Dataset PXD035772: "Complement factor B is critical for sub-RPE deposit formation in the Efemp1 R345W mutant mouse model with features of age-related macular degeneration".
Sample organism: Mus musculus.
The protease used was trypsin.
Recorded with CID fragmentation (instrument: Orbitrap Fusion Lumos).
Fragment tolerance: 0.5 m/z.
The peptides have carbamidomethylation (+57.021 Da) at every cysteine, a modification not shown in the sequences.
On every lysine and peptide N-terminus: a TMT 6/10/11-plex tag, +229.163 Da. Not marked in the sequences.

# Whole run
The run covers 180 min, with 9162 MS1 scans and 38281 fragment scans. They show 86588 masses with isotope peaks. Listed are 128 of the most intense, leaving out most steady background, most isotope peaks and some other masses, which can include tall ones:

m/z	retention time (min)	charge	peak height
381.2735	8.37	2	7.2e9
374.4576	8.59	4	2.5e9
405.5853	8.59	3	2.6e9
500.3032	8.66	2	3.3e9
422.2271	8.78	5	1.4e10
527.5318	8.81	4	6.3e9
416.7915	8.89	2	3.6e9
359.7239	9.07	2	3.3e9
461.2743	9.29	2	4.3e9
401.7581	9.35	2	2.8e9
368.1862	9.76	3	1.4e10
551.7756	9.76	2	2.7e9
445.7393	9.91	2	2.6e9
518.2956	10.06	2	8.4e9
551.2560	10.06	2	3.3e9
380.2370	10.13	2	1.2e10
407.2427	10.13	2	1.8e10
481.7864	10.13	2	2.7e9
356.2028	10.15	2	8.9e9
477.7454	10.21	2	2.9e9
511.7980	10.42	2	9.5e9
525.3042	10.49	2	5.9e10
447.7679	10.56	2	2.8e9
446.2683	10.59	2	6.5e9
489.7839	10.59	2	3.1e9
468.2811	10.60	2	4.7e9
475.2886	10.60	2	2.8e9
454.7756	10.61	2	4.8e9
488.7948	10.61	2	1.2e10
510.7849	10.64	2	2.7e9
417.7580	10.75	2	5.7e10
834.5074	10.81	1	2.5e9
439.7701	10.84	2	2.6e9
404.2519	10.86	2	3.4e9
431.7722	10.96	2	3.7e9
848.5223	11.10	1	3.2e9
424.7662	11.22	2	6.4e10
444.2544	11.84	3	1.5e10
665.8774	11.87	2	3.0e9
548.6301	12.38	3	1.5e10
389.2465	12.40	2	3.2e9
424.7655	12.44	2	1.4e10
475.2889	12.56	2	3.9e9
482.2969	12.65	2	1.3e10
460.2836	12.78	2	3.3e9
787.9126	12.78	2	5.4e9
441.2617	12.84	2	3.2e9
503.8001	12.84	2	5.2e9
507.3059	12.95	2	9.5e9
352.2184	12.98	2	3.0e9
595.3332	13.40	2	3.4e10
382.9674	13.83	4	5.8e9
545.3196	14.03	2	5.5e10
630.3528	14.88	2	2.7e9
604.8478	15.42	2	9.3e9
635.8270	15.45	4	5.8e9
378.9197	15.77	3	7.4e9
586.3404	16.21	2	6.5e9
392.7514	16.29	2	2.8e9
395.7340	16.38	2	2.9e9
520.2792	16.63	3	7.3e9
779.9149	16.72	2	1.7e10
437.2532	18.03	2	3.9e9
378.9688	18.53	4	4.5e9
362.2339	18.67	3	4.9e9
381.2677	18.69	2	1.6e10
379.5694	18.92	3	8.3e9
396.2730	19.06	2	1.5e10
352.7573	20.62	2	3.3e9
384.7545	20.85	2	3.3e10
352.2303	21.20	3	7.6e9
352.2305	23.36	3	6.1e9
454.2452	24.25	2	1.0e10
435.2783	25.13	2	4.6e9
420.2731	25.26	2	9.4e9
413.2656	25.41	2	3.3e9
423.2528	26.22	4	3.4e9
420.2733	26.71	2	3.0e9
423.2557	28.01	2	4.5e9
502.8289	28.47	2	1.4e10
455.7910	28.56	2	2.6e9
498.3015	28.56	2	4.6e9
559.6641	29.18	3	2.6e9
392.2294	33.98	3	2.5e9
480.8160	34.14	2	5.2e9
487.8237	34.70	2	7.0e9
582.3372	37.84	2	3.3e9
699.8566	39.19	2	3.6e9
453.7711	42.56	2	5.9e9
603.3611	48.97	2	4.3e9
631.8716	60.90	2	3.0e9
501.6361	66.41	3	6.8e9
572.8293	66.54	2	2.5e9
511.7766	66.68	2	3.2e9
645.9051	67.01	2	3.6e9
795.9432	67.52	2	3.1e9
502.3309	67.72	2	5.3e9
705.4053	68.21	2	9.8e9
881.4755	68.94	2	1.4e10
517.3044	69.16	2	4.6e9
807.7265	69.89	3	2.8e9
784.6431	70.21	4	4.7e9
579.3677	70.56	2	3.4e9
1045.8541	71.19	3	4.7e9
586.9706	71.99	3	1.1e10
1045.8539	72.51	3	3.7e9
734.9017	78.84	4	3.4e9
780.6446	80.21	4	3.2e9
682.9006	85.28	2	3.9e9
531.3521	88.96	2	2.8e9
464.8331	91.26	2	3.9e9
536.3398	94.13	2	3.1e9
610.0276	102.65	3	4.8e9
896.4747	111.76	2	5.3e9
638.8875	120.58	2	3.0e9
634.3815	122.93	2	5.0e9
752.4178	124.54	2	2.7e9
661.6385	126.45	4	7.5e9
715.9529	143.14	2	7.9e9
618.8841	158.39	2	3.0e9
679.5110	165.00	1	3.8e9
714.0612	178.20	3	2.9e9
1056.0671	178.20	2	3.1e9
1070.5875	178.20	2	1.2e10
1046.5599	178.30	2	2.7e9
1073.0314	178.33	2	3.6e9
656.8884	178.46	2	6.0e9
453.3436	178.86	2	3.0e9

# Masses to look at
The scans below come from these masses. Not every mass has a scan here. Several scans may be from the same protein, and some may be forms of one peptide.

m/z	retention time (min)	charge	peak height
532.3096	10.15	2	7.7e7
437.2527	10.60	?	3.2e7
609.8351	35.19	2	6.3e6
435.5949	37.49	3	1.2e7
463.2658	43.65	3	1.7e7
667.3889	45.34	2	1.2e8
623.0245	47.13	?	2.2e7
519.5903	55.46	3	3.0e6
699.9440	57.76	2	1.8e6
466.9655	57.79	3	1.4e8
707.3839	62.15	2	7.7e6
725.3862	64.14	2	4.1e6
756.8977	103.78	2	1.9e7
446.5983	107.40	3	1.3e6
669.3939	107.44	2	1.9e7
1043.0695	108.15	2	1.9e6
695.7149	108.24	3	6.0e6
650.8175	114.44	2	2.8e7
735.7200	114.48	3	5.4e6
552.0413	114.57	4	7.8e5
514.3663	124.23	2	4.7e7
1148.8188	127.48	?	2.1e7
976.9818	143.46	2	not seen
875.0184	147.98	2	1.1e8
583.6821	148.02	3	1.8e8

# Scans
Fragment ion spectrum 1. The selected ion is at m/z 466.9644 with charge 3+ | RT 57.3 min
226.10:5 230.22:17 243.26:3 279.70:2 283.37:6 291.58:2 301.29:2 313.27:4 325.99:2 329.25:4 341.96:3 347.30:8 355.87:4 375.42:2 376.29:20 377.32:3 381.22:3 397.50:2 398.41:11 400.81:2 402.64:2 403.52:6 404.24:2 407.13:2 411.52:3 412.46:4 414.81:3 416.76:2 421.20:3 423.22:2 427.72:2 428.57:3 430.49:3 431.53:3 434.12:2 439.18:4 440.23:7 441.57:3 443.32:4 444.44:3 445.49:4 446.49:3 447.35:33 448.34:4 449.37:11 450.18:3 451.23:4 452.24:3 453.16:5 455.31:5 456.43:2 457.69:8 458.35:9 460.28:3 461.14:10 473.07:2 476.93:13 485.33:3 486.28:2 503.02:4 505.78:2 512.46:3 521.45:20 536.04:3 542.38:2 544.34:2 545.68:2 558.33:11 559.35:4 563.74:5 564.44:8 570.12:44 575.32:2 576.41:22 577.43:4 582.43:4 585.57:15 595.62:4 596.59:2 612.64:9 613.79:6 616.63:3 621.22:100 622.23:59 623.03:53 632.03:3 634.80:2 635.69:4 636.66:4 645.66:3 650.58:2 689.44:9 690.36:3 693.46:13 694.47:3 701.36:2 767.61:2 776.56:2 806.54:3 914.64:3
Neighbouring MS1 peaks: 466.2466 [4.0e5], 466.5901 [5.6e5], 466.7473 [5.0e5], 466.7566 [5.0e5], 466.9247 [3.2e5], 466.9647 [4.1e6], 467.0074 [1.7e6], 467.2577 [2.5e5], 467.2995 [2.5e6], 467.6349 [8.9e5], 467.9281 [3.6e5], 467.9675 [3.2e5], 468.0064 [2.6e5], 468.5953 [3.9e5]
Best candidate: VRPQLEAK
Confidence: 0.99
Next best: none
Protein: Cystatin domain containing 5 (Cstdc5, Q497J0)
Assigned peaks: b1+ = 329.25, y1+ = 376.29, y1+ 13C = 377.32, y2+ = 447.35, y2+ 13C = 448.34, precursor-H2O+++ = 461.14, b6++ = 476.93, b2+ = 485.33, y3-H2O+ = 558.33, b3-H2O+ = 564.44, y3+ = 576.41, y3+ 13C = 577.43, b3+ = 582.43, y4+ = 689.44, y4+ 13C = 690.36, b4-NH3+ = 693.46, b4-NH3+ 13C = 694.47, y6+ = 914.64

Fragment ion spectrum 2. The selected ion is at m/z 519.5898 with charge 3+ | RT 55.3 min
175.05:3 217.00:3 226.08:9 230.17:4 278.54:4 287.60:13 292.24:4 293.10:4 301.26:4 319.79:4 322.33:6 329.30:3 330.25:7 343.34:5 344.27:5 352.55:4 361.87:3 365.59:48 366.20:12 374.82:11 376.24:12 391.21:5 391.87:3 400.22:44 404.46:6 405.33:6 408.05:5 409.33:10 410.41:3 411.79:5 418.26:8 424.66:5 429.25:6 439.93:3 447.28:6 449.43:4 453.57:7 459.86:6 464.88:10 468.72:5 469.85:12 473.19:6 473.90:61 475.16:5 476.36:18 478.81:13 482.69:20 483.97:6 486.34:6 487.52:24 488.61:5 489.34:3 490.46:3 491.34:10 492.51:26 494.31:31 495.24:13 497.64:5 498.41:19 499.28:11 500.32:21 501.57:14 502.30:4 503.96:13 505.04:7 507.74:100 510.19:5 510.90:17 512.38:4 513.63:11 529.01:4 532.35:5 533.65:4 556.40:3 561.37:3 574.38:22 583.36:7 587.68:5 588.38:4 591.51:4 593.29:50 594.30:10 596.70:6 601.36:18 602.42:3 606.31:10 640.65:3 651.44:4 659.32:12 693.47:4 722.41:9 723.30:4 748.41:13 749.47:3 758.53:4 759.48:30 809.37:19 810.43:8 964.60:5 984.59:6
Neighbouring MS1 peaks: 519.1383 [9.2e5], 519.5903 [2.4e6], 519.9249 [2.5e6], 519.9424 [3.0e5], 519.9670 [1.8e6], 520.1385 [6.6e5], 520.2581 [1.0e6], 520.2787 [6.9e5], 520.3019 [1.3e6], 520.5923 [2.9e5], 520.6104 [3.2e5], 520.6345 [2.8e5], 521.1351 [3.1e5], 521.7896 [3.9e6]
Best candidate: QAATM[Oxidation]SEVEW[Trp->Kynurenin]R
Confidence: 0.90
Next best: none
Protein: Signal recognition particle subunit SRP68 (Srp68, Q8BMA6)
Assigned peaks: y1+ = 175.05, a1+ = 330.25, b5-H2O++ = 365.59, b5++ = 374.82, y6++ = 405.33, b6-H2O++ = 409.33, b6++ = 418.26, b2+ = 429.25, y7-H2O++ = 469.85, b7-H2O++ = 473.90, y7++ = 478.81, b7++ = 482.69, y3+ = 494.31, y3+ 13C = 495.24, b3+ = 500.32, precursor-H2O+++ = 513.63, b4-H2O+ = 583.36, y4+ = 593.29, y4+ 13C = 594.30, b4+ = 601.36, b4+ 13C = 602.42, y5+ = 722.41, y5+ 13C = 723.30, b5+ = 748.41, b5+ 13C = 749.47, y6+ = 809.37, y6+ 13C = 810.43

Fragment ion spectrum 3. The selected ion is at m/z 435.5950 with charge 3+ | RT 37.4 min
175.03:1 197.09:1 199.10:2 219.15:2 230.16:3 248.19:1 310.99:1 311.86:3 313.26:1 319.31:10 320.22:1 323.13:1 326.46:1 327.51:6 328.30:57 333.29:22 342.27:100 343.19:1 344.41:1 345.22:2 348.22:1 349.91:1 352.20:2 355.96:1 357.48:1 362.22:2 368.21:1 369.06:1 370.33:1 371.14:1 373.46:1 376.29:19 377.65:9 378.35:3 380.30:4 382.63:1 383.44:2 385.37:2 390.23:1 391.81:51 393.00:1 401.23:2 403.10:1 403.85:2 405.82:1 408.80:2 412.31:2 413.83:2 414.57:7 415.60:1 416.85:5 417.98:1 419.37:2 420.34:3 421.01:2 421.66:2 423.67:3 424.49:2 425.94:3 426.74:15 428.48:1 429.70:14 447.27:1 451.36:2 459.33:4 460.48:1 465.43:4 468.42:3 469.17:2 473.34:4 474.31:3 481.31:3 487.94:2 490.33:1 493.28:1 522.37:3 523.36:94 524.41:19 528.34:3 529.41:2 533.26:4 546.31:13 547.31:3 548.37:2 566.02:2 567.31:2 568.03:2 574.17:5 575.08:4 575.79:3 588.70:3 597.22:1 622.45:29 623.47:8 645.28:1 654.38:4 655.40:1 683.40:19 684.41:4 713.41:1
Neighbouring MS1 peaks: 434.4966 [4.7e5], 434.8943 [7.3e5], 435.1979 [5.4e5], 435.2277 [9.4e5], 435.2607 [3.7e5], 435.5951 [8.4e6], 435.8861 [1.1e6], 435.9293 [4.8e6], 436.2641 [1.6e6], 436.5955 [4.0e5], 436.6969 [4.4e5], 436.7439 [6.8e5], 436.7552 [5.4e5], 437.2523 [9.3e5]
Best candidate: TQSHVFK
Confidence: 0.99
Next best: none
Protein: Calcium-binding and coiled-coil domain-containing protein 1 (Calcoco1, Q8CGU1)
Assigned peaks: b4-H2O++ = 333.29, b4++ = 342.27, y1+ = 376.29, y4++ = 380.30, b5++ = 391.81, precursor-H2O+++ = 429.70, b2+ = 459.33, b2+ 13C = 460.48, b6++ = 465.43, y6++ = 487.94, y2+ = 523.36, y2+ 13C = 524.41, b3-H2O+ = 528.34, b3-H2O+ 13C = 529.41, b3+ = 546.31, b3+ 13C = 547.31, y3+ = 622.45, y3+ 13C = 623.47, b4+ = 683.40, b4+ 13C = 684.41

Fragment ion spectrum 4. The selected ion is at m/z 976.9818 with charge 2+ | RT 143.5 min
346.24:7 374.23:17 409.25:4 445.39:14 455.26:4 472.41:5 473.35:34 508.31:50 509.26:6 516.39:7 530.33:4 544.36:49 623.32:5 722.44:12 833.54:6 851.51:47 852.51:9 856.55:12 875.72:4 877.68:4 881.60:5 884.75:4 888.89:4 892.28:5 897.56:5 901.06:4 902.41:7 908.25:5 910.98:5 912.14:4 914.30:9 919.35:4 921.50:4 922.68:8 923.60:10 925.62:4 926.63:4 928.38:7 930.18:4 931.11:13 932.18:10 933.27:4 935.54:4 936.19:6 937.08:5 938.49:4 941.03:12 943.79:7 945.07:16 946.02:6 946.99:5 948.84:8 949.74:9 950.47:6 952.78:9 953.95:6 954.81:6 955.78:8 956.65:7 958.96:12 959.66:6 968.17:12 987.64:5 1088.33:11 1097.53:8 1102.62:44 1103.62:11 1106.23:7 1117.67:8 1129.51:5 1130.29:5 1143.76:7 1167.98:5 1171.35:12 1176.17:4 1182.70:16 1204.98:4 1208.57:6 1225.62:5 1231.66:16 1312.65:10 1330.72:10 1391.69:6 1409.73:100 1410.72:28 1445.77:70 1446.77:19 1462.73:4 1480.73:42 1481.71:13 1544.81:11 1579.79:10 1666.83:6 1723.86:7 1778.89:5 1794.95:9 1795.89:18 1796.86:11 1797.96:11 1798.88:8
Best candidate: GSVAPSQMDEVDVFSR
Confidence: 0.99
Next best: none
Protein: Uncharacterized protein FLJ45252 homolog (Q6PIU9)
Assigned peaks: a2+ = 346.24, b2+ = 374.23, y3+ = 409.25, a3+ = 445.39, b3-H2O+ = 455.26, b3+ = 473.35, y4+ = 508.31, y4+ 13C = 509.26, a4+ = 516.39, b4+ = 544.36, y6+ = 722.44, y7-H2O+ = 833.54, y7+ = 851.51, y7+ 13C = 852.51, b7+ = 856.55, a8+ = 959.66, precursor-H2O++ = 968.17, b8+ = 987.64, y9+ = 1097.53, b9+ = 1102.62, b9+ 13C = 1103.62, y10-NH3+ = 1208.57, y10+ = 1225.62, b10+ = 1231.66, y11+ = 1312.65, b11+ = 1330.72, y12-H2O+ = 1391.69, y12+ = 1409.73, y12+ 13C = 1410.72, b12+ = 1445.77, b12+ 13C = 1446.77, y13-H2O+ = 1462.73, y13+ = 1480.73, y13+ 13C = 1481.71, b13+ = 1544.81, y14+ = 1579.79, y15+ = 1666.83, b15+ = 1778.89

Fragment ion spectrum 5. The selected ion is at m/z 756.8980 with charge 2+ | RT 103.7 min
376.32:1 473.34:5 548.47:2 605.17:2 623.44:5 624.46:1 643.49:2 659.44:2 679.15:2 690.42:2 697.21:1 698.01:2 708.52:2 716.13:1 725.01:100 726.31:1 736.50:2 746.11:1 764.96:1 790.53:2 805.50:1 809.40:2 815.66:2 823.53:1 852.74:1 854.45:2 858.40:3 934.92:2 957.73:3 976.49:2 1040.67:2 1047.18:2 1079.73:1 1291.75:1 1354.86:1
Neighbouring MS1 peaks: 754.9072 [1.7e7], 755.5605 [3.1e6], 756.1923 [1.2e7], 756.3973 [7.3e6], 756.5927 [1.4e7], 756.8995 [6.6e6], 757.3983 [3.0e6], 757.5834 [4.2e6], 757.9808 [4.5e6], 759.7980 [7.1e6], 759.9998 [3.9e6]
Best candidate: GM[Oxidation]YGAEWPK
Confidence: 0.85
Next best: another sequence or form (prob. 0.15)
Protein: Glycolipid transfer protein (Gltp, Q9JL62)
Assigned peaks: y1+ = 376.32, y2+ = 473.34, y3+ = 659.44, b6+ = 854.45, b7+ = 1040.67

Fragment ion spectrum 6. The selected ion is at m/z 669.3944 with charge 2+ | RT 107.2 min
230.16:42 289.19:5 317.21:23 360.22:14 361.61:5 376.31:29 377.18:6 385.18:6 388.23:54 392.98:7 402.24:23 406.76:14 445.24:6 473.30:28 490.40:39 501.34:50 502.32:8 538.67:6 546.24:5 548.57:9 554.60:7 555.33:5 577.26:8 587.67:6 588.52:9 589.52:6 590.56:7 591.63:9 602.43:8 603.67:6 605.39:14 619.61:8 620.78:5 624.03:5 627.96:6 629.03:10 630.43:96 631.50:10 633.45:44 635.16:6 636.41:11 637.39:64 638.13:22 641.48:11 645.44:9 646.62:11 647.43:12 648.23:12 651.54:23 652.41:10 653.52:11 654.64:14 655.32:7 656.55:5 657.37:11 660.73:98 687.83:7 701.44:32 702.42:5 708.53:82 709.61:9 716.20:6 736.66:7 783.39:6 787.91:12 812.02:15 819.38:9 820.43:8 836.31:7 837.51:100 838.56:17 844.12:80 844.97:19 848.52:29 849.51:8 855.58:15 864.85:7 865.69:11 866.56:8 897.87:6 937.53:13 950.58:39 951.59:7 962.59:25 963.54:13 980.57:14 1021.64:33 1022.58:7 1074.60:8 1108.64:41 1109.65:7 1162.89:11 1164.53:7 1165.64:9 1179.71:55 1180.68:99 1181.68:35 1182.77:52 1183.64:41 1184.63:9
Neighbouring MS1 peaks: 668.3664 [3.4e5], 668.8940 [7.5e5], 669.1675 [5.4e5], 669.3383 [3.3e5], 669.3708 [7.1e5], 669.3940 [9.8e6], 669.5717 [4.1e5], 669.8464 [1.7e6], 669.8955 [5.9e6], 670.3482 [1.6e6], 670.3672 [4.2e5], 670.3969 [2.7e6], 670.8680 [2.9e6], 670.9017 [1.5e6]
Best candidate: SAIEAFNK
Confidence: 0.99
Next best: none
Protein: Signal recognition particle subunit SRP68 (Srp68, Q8BMA6)
Assigned peaks: a1+ = 289.19, b1+ = 317.21, a2+ = 360.22, y1+ = 376.31, y1+ 13C = 377.18, b2+ = 388.23, a3+ or y2-NH3+ = 473.30, y2+ = 490.40, b3+ = 501.34, b3+ 13C = 502.32, a4+ = 602.43, b4+ = 630.43, b4+ 13C = 631.50, y3+ = 637.39, precursor-H2O++ = 660.73, b5+ = 701.44, b5+ 13C = 702.42, y4+ = 708.53, y4+ 13C = 709.61, y5+ = 837.51, y5+ 13C = 838.56, b6+ = 848.52, b6+ 13C = 849.51, y6+ = 950.58, y6+ 13C = 951.59, b7+ = 962.59, b7+ 13C = 963.54, y7+ = 1021.64, y7+ 13C = 1022.58

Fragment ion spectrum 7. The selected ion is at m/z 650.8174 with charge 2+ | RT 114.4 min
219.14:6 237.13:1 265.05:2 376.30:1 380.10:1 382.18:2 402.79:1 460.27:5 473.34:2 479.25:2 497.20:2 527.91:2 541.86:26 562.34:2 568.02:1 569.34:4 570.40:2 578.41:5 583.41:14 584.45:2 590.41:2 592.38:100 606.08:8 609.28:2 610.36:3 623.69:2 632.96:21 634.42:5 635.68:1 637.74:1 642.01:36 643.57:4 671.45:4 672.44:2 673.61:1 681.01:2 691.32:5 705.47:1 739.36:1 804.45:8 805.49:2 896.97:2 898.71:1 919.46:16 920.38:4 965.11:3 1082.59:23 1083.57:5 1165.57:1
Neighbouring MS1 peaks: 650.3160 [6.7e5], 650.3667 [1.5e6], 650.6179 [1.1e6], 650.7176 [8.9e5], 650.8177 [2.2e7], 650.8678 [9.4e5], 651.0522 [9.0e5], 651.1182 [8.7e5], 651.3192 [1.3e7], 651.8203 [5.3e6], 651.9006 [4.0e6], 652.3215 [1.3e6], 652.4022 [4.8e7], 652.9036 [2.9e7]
Best candidate: M[Oxidation]NAELDYTV
Confidence: 0.99
Next best: none
Protein: Glycolipid transfer protein (Gltp, Q9JL62)
Assigned peaks: y2+ = 219.14, y3+ = 382.18, y5+ = 610.36, precursor-H2O++ = 642.01, b4+ = 691.32, b5+ = 804.45, b5+ 13C = 805.49, b6+ = 919.46, b6+ 13C = 920.38, b7+ = 1082.59, b7+ 13C = 1083.57

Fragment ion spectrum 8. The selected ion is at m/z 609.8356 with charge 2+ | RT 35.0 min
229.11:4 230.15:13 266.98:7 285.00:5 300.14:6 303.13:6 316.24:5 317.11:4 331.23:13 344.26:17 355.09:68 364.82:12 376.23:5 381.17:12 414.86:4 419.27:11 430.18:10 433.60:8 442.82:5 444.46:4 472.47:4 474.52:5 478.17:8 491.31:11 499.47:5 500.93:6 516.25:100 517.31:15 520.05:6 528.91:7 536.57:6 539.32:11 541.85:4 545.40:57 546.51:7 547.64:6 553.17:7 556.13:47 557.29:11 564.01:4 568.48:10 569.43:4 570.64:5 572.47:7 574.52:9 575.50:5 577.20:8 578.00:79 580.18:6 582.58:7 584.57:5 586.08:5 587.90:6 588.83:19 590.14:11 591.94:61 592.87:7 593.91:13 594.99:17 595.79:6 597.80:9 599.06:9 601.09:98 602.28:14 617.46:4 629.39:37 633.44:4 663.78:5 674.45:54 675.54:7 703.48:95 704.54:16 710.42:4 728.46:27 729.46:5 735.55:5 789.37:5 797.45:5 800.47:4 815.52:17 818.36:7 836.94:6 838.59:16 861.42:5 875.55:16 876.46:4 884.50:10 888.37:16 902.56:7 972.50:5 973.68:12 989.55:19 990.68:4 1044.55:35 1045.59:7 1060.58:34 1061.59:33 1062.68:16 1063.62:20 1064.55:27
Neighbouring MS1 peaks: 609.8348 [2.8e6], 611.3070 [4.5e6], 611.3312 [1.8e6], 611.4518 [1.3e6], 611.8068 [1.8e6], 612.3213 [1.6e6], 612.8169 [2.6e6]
Best candidate: NGDIVSSAAR
Confidence: 0.99
Next best: none
Protein: Coagulation factor XIII B chain (F13b, Q07968)
Assigned peaks: a1+ = 316.24, b1+ = 344.26, y5+ = 491.31, b3+ = 516.25, b3+ 13C = 517.31, precursor-H2O++ = 601.09, b4+ = 629.39, y7+ = 703.48, y7+ 13C = 704.54, b5-H2O+ = 710.42, b5+ = 728.46, b5+ 13C = 729.46, b6-H2O+ = 797.45, y8-H2O+ = 800.47, b6+ = 815.52, y9+ = 875.55, y9+ 13C = 876.46, b7-H2O+ = 884.50, b7+ = 902.56, b8+ = 973.68, b9+ = 1044.55, b9+ 13C = 1045.59

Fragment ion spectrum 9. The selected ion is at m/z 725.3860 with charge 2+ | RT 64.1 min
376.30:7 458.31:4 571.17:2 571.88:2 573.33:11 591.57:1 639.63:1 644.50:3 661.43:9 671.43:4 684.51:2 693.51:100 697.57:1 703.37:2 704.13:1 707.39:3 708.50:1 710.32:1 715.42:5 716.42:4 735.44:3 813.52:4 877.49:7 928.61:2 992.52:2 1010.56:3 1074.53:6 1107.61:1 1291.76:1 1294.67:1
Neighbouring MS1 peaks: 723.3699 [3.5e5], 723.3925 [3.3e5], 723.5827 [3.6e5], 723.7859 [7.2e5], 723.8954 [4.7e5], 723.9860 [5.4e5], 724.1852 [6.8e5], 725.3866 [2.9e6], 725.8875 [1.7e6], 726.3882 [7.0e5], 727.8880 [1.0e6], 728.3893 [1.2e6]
Best candidate: IDDAAPM[Oxidation]DK
Confidence: 0.99
Next best: none
Protein: Alcohol dehydrogenase 6A (class V) (Adh6a, E9Q5Z6)
Assigned peaks: y1+ = 376.30, b2+ = 458.31, b3+ = 573.33, b4+ = 644.50, b5+ = 715.42, y4+ = 735.44, y6+ = 877.49, y7+ = 992.52, b8+ = 1074.53

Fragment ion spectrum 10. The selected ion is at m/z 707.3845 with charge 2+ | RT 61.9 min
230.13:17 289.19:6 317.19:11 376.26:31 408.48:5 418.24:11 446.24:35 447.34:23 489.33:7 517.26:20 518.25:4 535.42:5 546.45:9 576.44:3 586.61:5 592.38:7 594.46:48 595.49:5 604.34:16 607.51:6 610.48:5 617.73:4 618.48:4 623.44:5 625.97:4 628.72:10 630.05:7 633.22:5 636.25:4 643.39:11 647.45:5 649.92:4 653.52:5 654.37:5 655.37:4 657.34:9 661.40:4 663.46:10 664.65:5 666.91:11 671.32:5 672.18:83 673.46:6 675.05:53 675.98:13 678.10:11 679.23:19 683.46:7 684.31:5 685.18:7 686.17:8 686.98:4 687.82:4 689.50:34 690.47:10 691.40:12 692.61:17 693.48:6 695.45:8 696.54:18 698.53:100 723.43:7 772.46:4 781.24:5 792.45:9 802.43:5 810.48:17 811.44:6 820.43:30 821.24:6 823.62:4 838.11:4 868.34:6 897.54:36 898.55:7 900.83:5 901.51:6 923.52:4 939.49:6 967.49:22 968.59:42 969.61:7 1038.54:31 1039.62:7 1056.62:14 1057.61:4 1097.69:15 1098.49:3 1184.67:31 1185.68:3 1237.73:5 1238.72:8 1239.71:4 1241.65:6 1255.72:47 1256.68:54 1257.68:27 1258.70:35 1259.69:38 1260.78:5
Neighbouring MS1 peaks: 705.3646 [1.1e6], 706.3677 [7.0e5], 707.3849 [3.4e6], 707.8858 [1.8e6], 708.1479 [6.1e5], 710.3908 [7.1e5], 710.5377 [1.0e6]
Best candidate: SEASSEFAK
Confidence: 0.99
Next best: none
Protein: Pre-mRNA-splicing factor ATP-dependent RNA helicase PRP16 (Dhx38, Q80X98)
Assigned peaks: a1+ = 289.19, b1+ = 317.19, y1+ = 376.26, a2+ = 418.24, b2+ = 446.24, y2+ = 447.34, a3+ = 489.33, b3+ = 517.26, b3+ 13C = 518.25, y3+ = 594.46, y3+ 13C = 595.49, b4+ = 604.34, b5-H2O+ = 673.46, b5+ = 691.40, precursor-H2O++ = 698.53, y4+ = 723.43, y5-H2O+ or a6+ = 792.45, b6-H2O+ = 802.43, y5+ = 810.48, y5+ 13C = 811.44, b6+ = 820.43, b6+ 13C = 821.24, y6+ = 897.54, y6+ 13C = 898.55, a7+ = 939.49, b7+ = 967.49, y7+ = 968.59, y7+ 13C = 969.61, b8+ = 1038.54, b8+ 13C = 1039.62, y8+ = 1097.69, y8+ 13C = 1098.49

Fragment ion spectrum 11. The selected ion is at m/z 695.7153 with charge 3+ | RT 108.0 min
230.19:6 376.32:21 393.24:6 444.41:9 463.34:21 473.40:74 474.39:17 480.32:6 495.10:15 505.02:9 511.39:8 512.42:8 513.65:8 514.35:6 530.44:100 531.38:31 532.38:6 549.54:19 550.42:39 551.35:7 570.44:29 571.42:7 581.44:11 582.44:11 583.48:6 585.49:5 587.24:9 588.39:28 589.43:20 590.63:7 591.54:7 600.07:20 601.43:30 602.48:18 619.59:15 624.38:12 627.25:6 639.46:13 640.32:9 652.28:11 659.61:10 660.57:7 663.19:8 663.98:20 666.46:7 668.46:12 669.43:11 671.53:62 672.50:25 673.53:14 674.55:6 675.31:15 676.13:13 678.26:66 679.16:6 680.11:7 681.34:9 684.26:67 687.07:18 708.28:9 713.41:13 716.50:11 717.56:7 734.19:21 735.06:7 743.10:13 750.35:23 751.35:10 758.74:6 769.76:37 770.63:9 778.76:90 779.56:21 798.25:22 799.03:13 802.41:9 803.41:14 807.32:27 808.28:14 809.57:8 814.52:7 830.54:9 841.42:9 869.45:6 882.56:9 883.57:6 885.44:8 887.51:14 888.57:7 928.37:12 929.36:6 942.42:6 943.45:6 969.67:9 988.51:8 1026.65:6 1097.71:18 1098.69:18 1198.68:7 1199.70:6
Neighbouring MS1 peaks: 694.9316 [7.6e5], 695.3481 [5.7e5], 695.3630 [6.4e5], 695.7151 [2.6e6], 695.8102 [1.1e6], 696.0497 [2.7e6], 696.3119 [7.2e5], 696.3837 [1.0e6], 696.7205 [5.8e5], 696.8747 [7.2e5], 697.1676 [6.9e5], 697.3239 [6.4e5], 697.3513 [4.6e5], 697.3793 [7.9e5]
Best candidate: LNITPNSGATGNN[Deamidated]AGPK
Confidence: 0.85
Next best: LNITPNSGATGN[Deamidated]NAGPK (prob. 0.10)
Protein: Protein NDRG1 (Ndrg1, Q62433)
Assigned peaks for the leading candidate: y1+ = 376.32, y7++ = 444.41, y2+ = 473.40, y2+ 13C = 474.39, y8++ = 495.10, b8-H2O++ = 505.02, y3-H2O+ = 512.42, y3+ = 530.44, y3+ 13C = 531.38, b9++ = 549.54, b3+ = 570.44, b3+ 13C = 571.42, b10++ = 600.07, y4+ = 601.43, b11-H2O++ = 619.59, y12++ = 659.61, b4+ = 671.53, b4+ 13C = 672.50, y5+ = 716.50, b13++ = 743.10, b14-H2O++ = 769.76, b14++ = 778.76, b15++ = 807.32, y6+ = 830.54, y7-H2O+ = 869.45, b6+ = 882.56, y7+ = 887.51, y7+ 13C = 888.57, b7+ = 969.67, y8+ = 988.51, b8+ = 1026.65, b9+ = 1097.71, b10+ = 1198.68, b10+ 13C = 1199.70

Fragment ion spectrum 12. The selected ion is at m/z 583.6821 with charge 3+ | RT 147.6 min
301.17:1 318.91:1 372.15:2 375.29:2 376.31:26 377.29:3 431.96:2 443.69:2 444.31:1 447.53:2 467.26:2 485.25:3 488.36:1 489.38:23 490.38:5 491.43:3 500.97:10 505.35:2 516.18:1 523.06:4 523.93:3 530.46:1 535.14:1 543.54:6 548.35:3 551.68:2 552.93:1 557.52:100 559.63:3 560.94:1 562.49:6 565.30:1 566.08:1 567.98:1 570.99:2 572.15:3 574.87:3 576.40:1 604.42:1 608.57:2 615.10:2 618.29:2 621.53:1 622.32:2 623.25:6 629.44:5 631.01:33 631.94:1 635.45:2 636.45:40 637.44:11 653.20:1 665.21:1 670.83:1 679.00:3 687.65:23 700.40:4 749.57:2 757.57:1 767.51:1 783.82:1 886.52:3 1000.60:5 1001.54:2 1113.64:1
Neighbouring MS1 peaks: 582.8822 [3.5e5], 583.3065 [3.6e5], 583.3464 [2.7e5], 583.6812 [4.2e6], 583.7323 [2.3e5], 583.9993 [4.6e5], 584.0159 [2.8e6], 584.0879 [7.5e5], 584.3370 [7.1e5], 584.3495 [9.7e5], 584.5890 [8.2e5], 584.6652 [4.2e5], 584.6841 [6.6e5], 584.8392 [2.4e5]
Best candidate: TQAVAGENIFIK
Confidence: 0.99
Next best: none
Protein: Cystatin domain containing 5 (Cstdc5, Q497J0)
Assigned peaks: y4++ = 375.29, y1+ = 376.31, y1+ 13C = 377.29, b7++ = 443.69, y2+ = 489.38, y2+ 13C = 490.38, b8++ = 500.97, b9-H2O++ = 548.35, b9++ = 557.52, b4+ = 629.44, b10++ = 631.01, y3+ = 636.45, y3+ 13C = 637.44, b11++ = 687.65, b5+ = 700.40, b7+ = 886.52, b8+ = 1000.60, b8+ 13C = 1001.54

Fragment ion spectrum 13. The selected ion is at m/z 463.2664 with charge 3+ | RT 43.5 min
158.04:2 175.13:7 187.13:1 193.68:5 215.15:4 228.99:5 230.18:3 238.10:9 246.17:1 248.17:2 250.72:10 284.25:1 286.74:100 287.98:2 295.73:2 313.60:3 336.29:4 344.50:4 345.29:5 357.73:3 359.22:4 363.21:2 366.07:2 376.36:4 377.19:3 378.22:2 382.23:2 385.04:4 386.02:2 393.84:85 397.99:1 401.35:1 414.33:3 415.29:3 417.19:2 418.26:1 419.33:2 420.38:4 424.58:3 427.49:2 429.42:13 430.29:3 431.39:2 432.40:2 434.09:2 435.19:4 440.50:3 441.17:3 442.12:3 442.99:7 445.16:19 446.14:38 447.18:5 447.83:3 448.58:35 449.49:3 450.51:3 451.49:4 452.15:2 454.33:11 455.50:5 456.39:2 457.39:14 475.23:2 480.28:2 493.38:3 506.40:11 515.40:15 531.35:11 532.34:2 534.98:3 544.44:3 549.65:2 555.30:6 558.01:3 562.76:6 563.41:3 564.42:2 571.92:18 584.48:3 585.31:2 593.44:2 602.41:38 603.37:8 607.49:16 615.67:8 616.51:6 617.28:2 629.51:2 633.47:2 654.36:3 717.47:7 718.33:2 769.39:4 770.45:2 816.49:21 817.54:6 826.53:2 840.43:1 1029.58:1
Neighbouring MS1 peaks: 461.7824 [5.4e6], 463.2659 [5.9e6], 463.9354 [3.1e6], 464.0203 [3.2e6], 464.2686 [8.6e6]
Best candidate: RADVDAATLAR
Confidence: 0.99
Next best: none
Protein: Desmin (Des, P31001)
Assigned peaks: y1+ = 175.13, b1++ = 193.68, b3++ = 286.74, b5++ = 393.84, b6++ or a2+ = 429.42, b8-H2O++ = 506.40, b8++ = 515.40, y5+ = 531.35, y5+ 13C = 532.34, a3+ = 544.44, b3-NH3+ = 555.30, b9++ = 571.92, y6+ = 602.41, y6+ 13C = 603.37, b10++ = 607.49, b4-NH3+ = 654.36, y7+ = 717.47, y7+ 13C = 718.33, y8+ = 816.49, y8+ 13C = 817.54, b8+ = 1029.58

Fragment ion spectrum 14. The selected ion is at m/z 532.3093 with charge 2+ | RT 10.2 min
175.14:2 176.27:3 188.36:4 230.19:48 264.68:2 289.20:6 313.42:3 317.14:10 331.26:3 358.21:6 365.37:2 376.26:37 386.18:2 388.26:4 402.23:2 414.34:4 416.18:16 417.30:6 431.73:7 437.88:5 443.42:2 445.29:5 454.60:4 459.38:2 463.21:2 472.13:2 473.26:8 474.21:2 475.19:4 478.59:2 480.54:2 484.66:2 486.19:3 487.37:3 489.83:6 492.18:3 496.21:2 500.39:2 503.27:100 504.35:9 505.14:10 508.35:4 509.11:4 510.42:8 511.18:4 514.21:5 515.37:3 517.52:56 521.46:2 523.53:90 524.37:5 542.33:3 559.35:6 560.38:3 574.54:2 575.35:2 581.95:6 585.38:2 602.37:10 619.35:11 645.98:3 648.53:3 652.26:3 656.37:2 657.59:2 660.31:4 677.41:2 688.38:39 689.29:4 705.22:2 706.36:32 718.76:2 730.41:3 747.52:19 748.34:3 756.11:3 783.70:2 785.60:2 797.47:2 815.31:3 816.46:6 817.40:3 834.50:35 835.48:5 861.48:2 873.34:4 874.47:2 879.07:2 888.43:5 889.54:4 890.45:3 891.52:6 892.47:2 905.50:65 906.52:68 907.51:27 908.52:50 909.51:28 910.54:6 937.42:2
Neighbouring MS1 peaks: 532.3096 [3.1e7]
Best candidate: not identified

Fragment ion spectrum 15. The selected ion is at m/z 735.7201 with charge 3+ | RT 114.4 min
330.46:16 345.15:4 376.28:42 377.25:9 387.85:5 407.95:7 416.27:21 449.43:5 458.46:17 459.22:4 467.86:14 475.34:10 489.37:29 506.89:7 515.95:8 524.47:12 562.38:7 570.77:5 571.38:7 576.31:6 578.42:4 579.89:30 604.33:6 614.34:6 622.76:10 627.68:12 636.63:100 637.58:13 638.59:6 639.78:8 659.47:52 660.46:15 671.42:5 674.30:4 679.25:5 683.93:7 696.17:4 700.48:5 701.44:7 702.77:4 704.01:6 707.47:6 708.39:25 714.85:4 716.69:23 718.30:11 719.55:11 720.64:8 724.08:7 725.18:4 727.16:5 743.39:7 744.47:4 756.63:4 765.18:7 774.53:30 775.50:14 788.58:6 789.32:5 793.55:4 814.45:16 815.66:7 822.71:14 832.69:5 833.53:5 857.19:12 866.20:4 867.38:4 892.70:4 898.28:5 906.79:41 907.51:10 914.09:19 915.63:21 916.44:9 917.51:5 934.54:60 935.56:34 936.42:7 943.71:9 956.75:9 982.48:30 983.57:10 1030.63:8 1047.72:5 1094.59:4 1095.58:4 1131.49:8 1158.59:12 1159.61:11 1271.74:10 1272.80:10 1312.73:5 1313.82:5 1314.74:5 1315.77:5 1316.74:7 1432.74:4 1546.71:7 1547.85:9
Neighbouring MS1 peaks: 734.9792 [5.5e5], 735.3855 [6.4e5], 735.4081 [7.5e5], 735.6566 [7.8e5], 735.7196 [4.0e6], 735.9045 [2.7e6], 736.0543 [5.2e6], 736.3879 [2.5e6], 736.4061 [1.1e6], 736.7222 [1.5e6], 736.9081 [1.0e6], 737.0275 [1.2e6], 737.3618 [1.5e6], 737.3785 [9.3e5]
Best candidate: SVPTEATDQICDPSVK
Confidence: 0.99
Next best: none
Protein: Sodium channel protein type 7 subunit alpha (Scn7a, B1AYL1)
Assigned peaks: y4++ = 330.46, y1+ = 376.28, y1+ 13C = 377.25, y5++ = 387.85, b2+ = 416.27, b7++ or y2-NH3+ = 458.46, y6++ = 467.86, y2+ = 475.34, y7++ = 524.47, y3+ = 562.38, b9++ = 579.89, b4+ = 614.34, b10++ = 636.63, y4+ = 659.47, y4+ 13C = 660.46, b11++ = 716.69, b5+ = 743.39, b5+ 13C = 744.47, y5+ = 774.53, y5+ 13C = 775.50, b6+ = 814.45, b13++ = 822.71, b14-H2O++ = 857.19, b15-H2O++ = 906.79, b7+ or b15++ = 915.63, y6+ = 934.54, y6+ 13C = 935.56, y7+ = 1047.72, b9+ = 1158.59, b9+ 13C = 1159.61, b10+ = 1271.74, b10+ 13C = 1272.80, b12+ = 1546.71

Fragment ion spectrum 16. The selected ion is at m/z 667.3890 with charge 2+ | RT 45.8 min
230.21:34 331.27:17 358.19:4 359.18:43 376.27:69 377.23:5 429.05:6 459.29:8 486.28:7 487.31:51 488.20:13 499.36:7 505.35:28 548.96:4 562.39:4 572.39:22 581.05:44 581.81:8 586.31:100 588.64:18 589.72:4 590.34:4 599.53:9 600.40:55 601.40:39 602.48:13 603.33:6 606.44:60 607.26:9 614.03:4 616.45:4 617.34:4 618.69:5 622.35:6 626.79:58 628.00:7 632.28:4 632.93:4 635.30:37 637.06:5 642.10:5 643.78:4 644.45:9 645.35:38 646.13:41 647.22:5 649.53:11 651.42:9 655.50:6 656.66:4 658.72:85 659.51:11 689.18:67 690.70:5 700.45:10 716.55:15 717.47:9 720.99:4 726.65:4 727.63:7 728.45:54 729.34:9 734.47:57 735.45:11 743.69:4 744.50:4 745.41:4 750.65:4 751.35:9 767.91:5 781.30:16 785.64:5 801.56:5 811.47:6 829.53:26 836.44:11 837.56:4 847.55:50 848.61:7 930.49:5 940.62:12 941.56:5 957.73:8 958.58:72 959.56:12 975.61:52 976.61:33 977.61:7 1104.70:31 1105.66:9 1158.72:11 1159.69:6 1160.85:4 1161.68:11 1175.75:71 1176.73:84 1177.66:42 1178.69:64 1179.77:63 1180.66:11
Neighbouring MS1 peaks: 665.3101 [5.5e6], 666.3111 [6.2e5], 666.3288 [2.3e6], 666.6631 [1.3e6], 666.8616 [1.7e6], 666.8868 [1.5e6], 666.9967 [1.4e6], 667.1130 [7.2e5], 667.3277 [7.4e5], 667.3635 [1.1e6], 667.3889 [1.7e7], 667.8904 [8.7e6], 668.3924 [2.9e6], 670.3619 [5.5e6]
Best candidate: EQLQTEK
Confidence: 0.90
Next best: none
Protein: Calcium-binding and coiled-coil domain-containing protein 1 (Calcoco1, Q8CGU1)
Assigned peaks: a1+ = 331.27, b1+ = 359.18, y1+ = 376.27, y1+ 13C = 377.23, a2+ = 459.29, b2+ = 487.31, b2+ 13C = 488.20, y2+ = 505.35, a3+ = 572.39, b3+ = 600.40, y3+ = 606.44, y3+ 13C = 607.26, precursor-H2O++ = 658.72, a4+ = 700.45, y4-H2O+ = 716.55, b4+ = 728.45, b4+ 13C = 729.34, y4+ = 734.47, y4+ 13C = 735.45, b5-H2O+ = 811.47, b5+ = 829.53, y5+ = 847.55, y5+ 13C = 848.61, b6-H2O+ = 940.62, b6+ = 958.58, b6+ 13C = 959.56, y6+ = 975.61, y6+ 13C = 976.61

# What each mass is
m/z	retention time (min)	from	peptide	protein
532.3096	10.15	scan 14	unlabelled	-
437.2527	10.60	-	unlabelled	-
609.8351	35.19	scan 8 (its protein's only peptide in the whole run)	NGDIVSSAAR	F13b (rests on one peptide)
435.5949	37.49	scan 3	TQSHVFK	Calcoco1
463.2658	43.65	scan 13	RADVDAATLAR	Des
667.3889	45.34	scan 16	EQLQTEK	Calcoco1
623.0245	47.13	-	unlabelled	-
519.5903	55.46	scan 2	QAATM[Oxidation]SEVEW[Trp->Kynurenin]R	Srp68
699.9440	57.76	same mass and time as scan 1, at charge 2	VRPQLEAK	Cstdc5
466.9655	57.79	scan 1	VRPQLEAK	Cstdc5
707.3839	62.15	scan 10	SEASSEFAK	Dhx38
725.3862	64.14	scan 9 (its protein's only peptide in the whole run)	IDDAAPM[Oxidation]DK	Adh6a (rests on one peptide)
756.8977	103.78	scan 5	GM[Oxidation]YGAEWPK	Gltp
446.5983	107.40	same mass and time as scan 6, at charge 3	SAIEAFNK	Srp68
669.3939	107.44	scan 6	SAIEAFNK	Srp68
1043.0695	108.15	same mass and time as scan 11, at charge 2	LNITPNSGATGNN[Deamidated]AGPK (site uncertain)	Ndrg1
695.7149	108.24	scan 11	LNITPNSGATGNN[Deamidated]AGPK (site uncertain)	Ndrg1
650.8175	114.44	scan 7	M[Oxidation]NAELDYTV	Gltp
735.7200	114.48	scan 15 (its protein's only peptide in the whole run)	SVPTEATDQICDPSVK	Scn7a (rests on one peptide)
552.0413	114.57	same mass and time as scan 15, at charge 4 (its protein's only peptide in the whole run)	SVPTEATDQICDPSVK	Scn7a (rests on one peptide)
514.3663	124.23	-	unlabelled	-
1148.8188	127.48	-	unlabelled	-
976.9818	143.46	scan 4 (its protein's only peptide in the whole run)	GSVAPSQMDEVDVFSR	Uncharacterized protein FLJ45252 homolog (Q6PIU9) (rests on one peptide)
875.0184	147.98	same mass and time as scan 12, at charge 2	TQAVAGENIFIK	Cstdc5
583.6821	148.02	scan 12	TQAVAGENIFIK	Cstdc5

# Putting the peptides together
- Scans 1 and 12: 2 peptides of Cystatin domain containing 5 (Cstdc5, Q497J0). These scans cover residues 23-30 and 45-56 of its 97 residues.
- Scans 2 and 6: 2 peptides of Signal recognition particle subunit SRP68 (Srp68, Q8BMA6). These scans cover residues 205-212 and 288-298 of its 625 residues.
- Scans 3 and 16: 2 peptides of Calcium-binding and coiled-coil domain-containing protein 1 (Calcoco1, Q8CGU1). These scans cover residues 445-451 and 487-493 of its 691 residues.
- Scans 5 and 7: 2 peptides of Glycolipid transfer protein (Gltp, Q9JL62). These scans cover residues 79-87 and 201-209 of its 209 residues.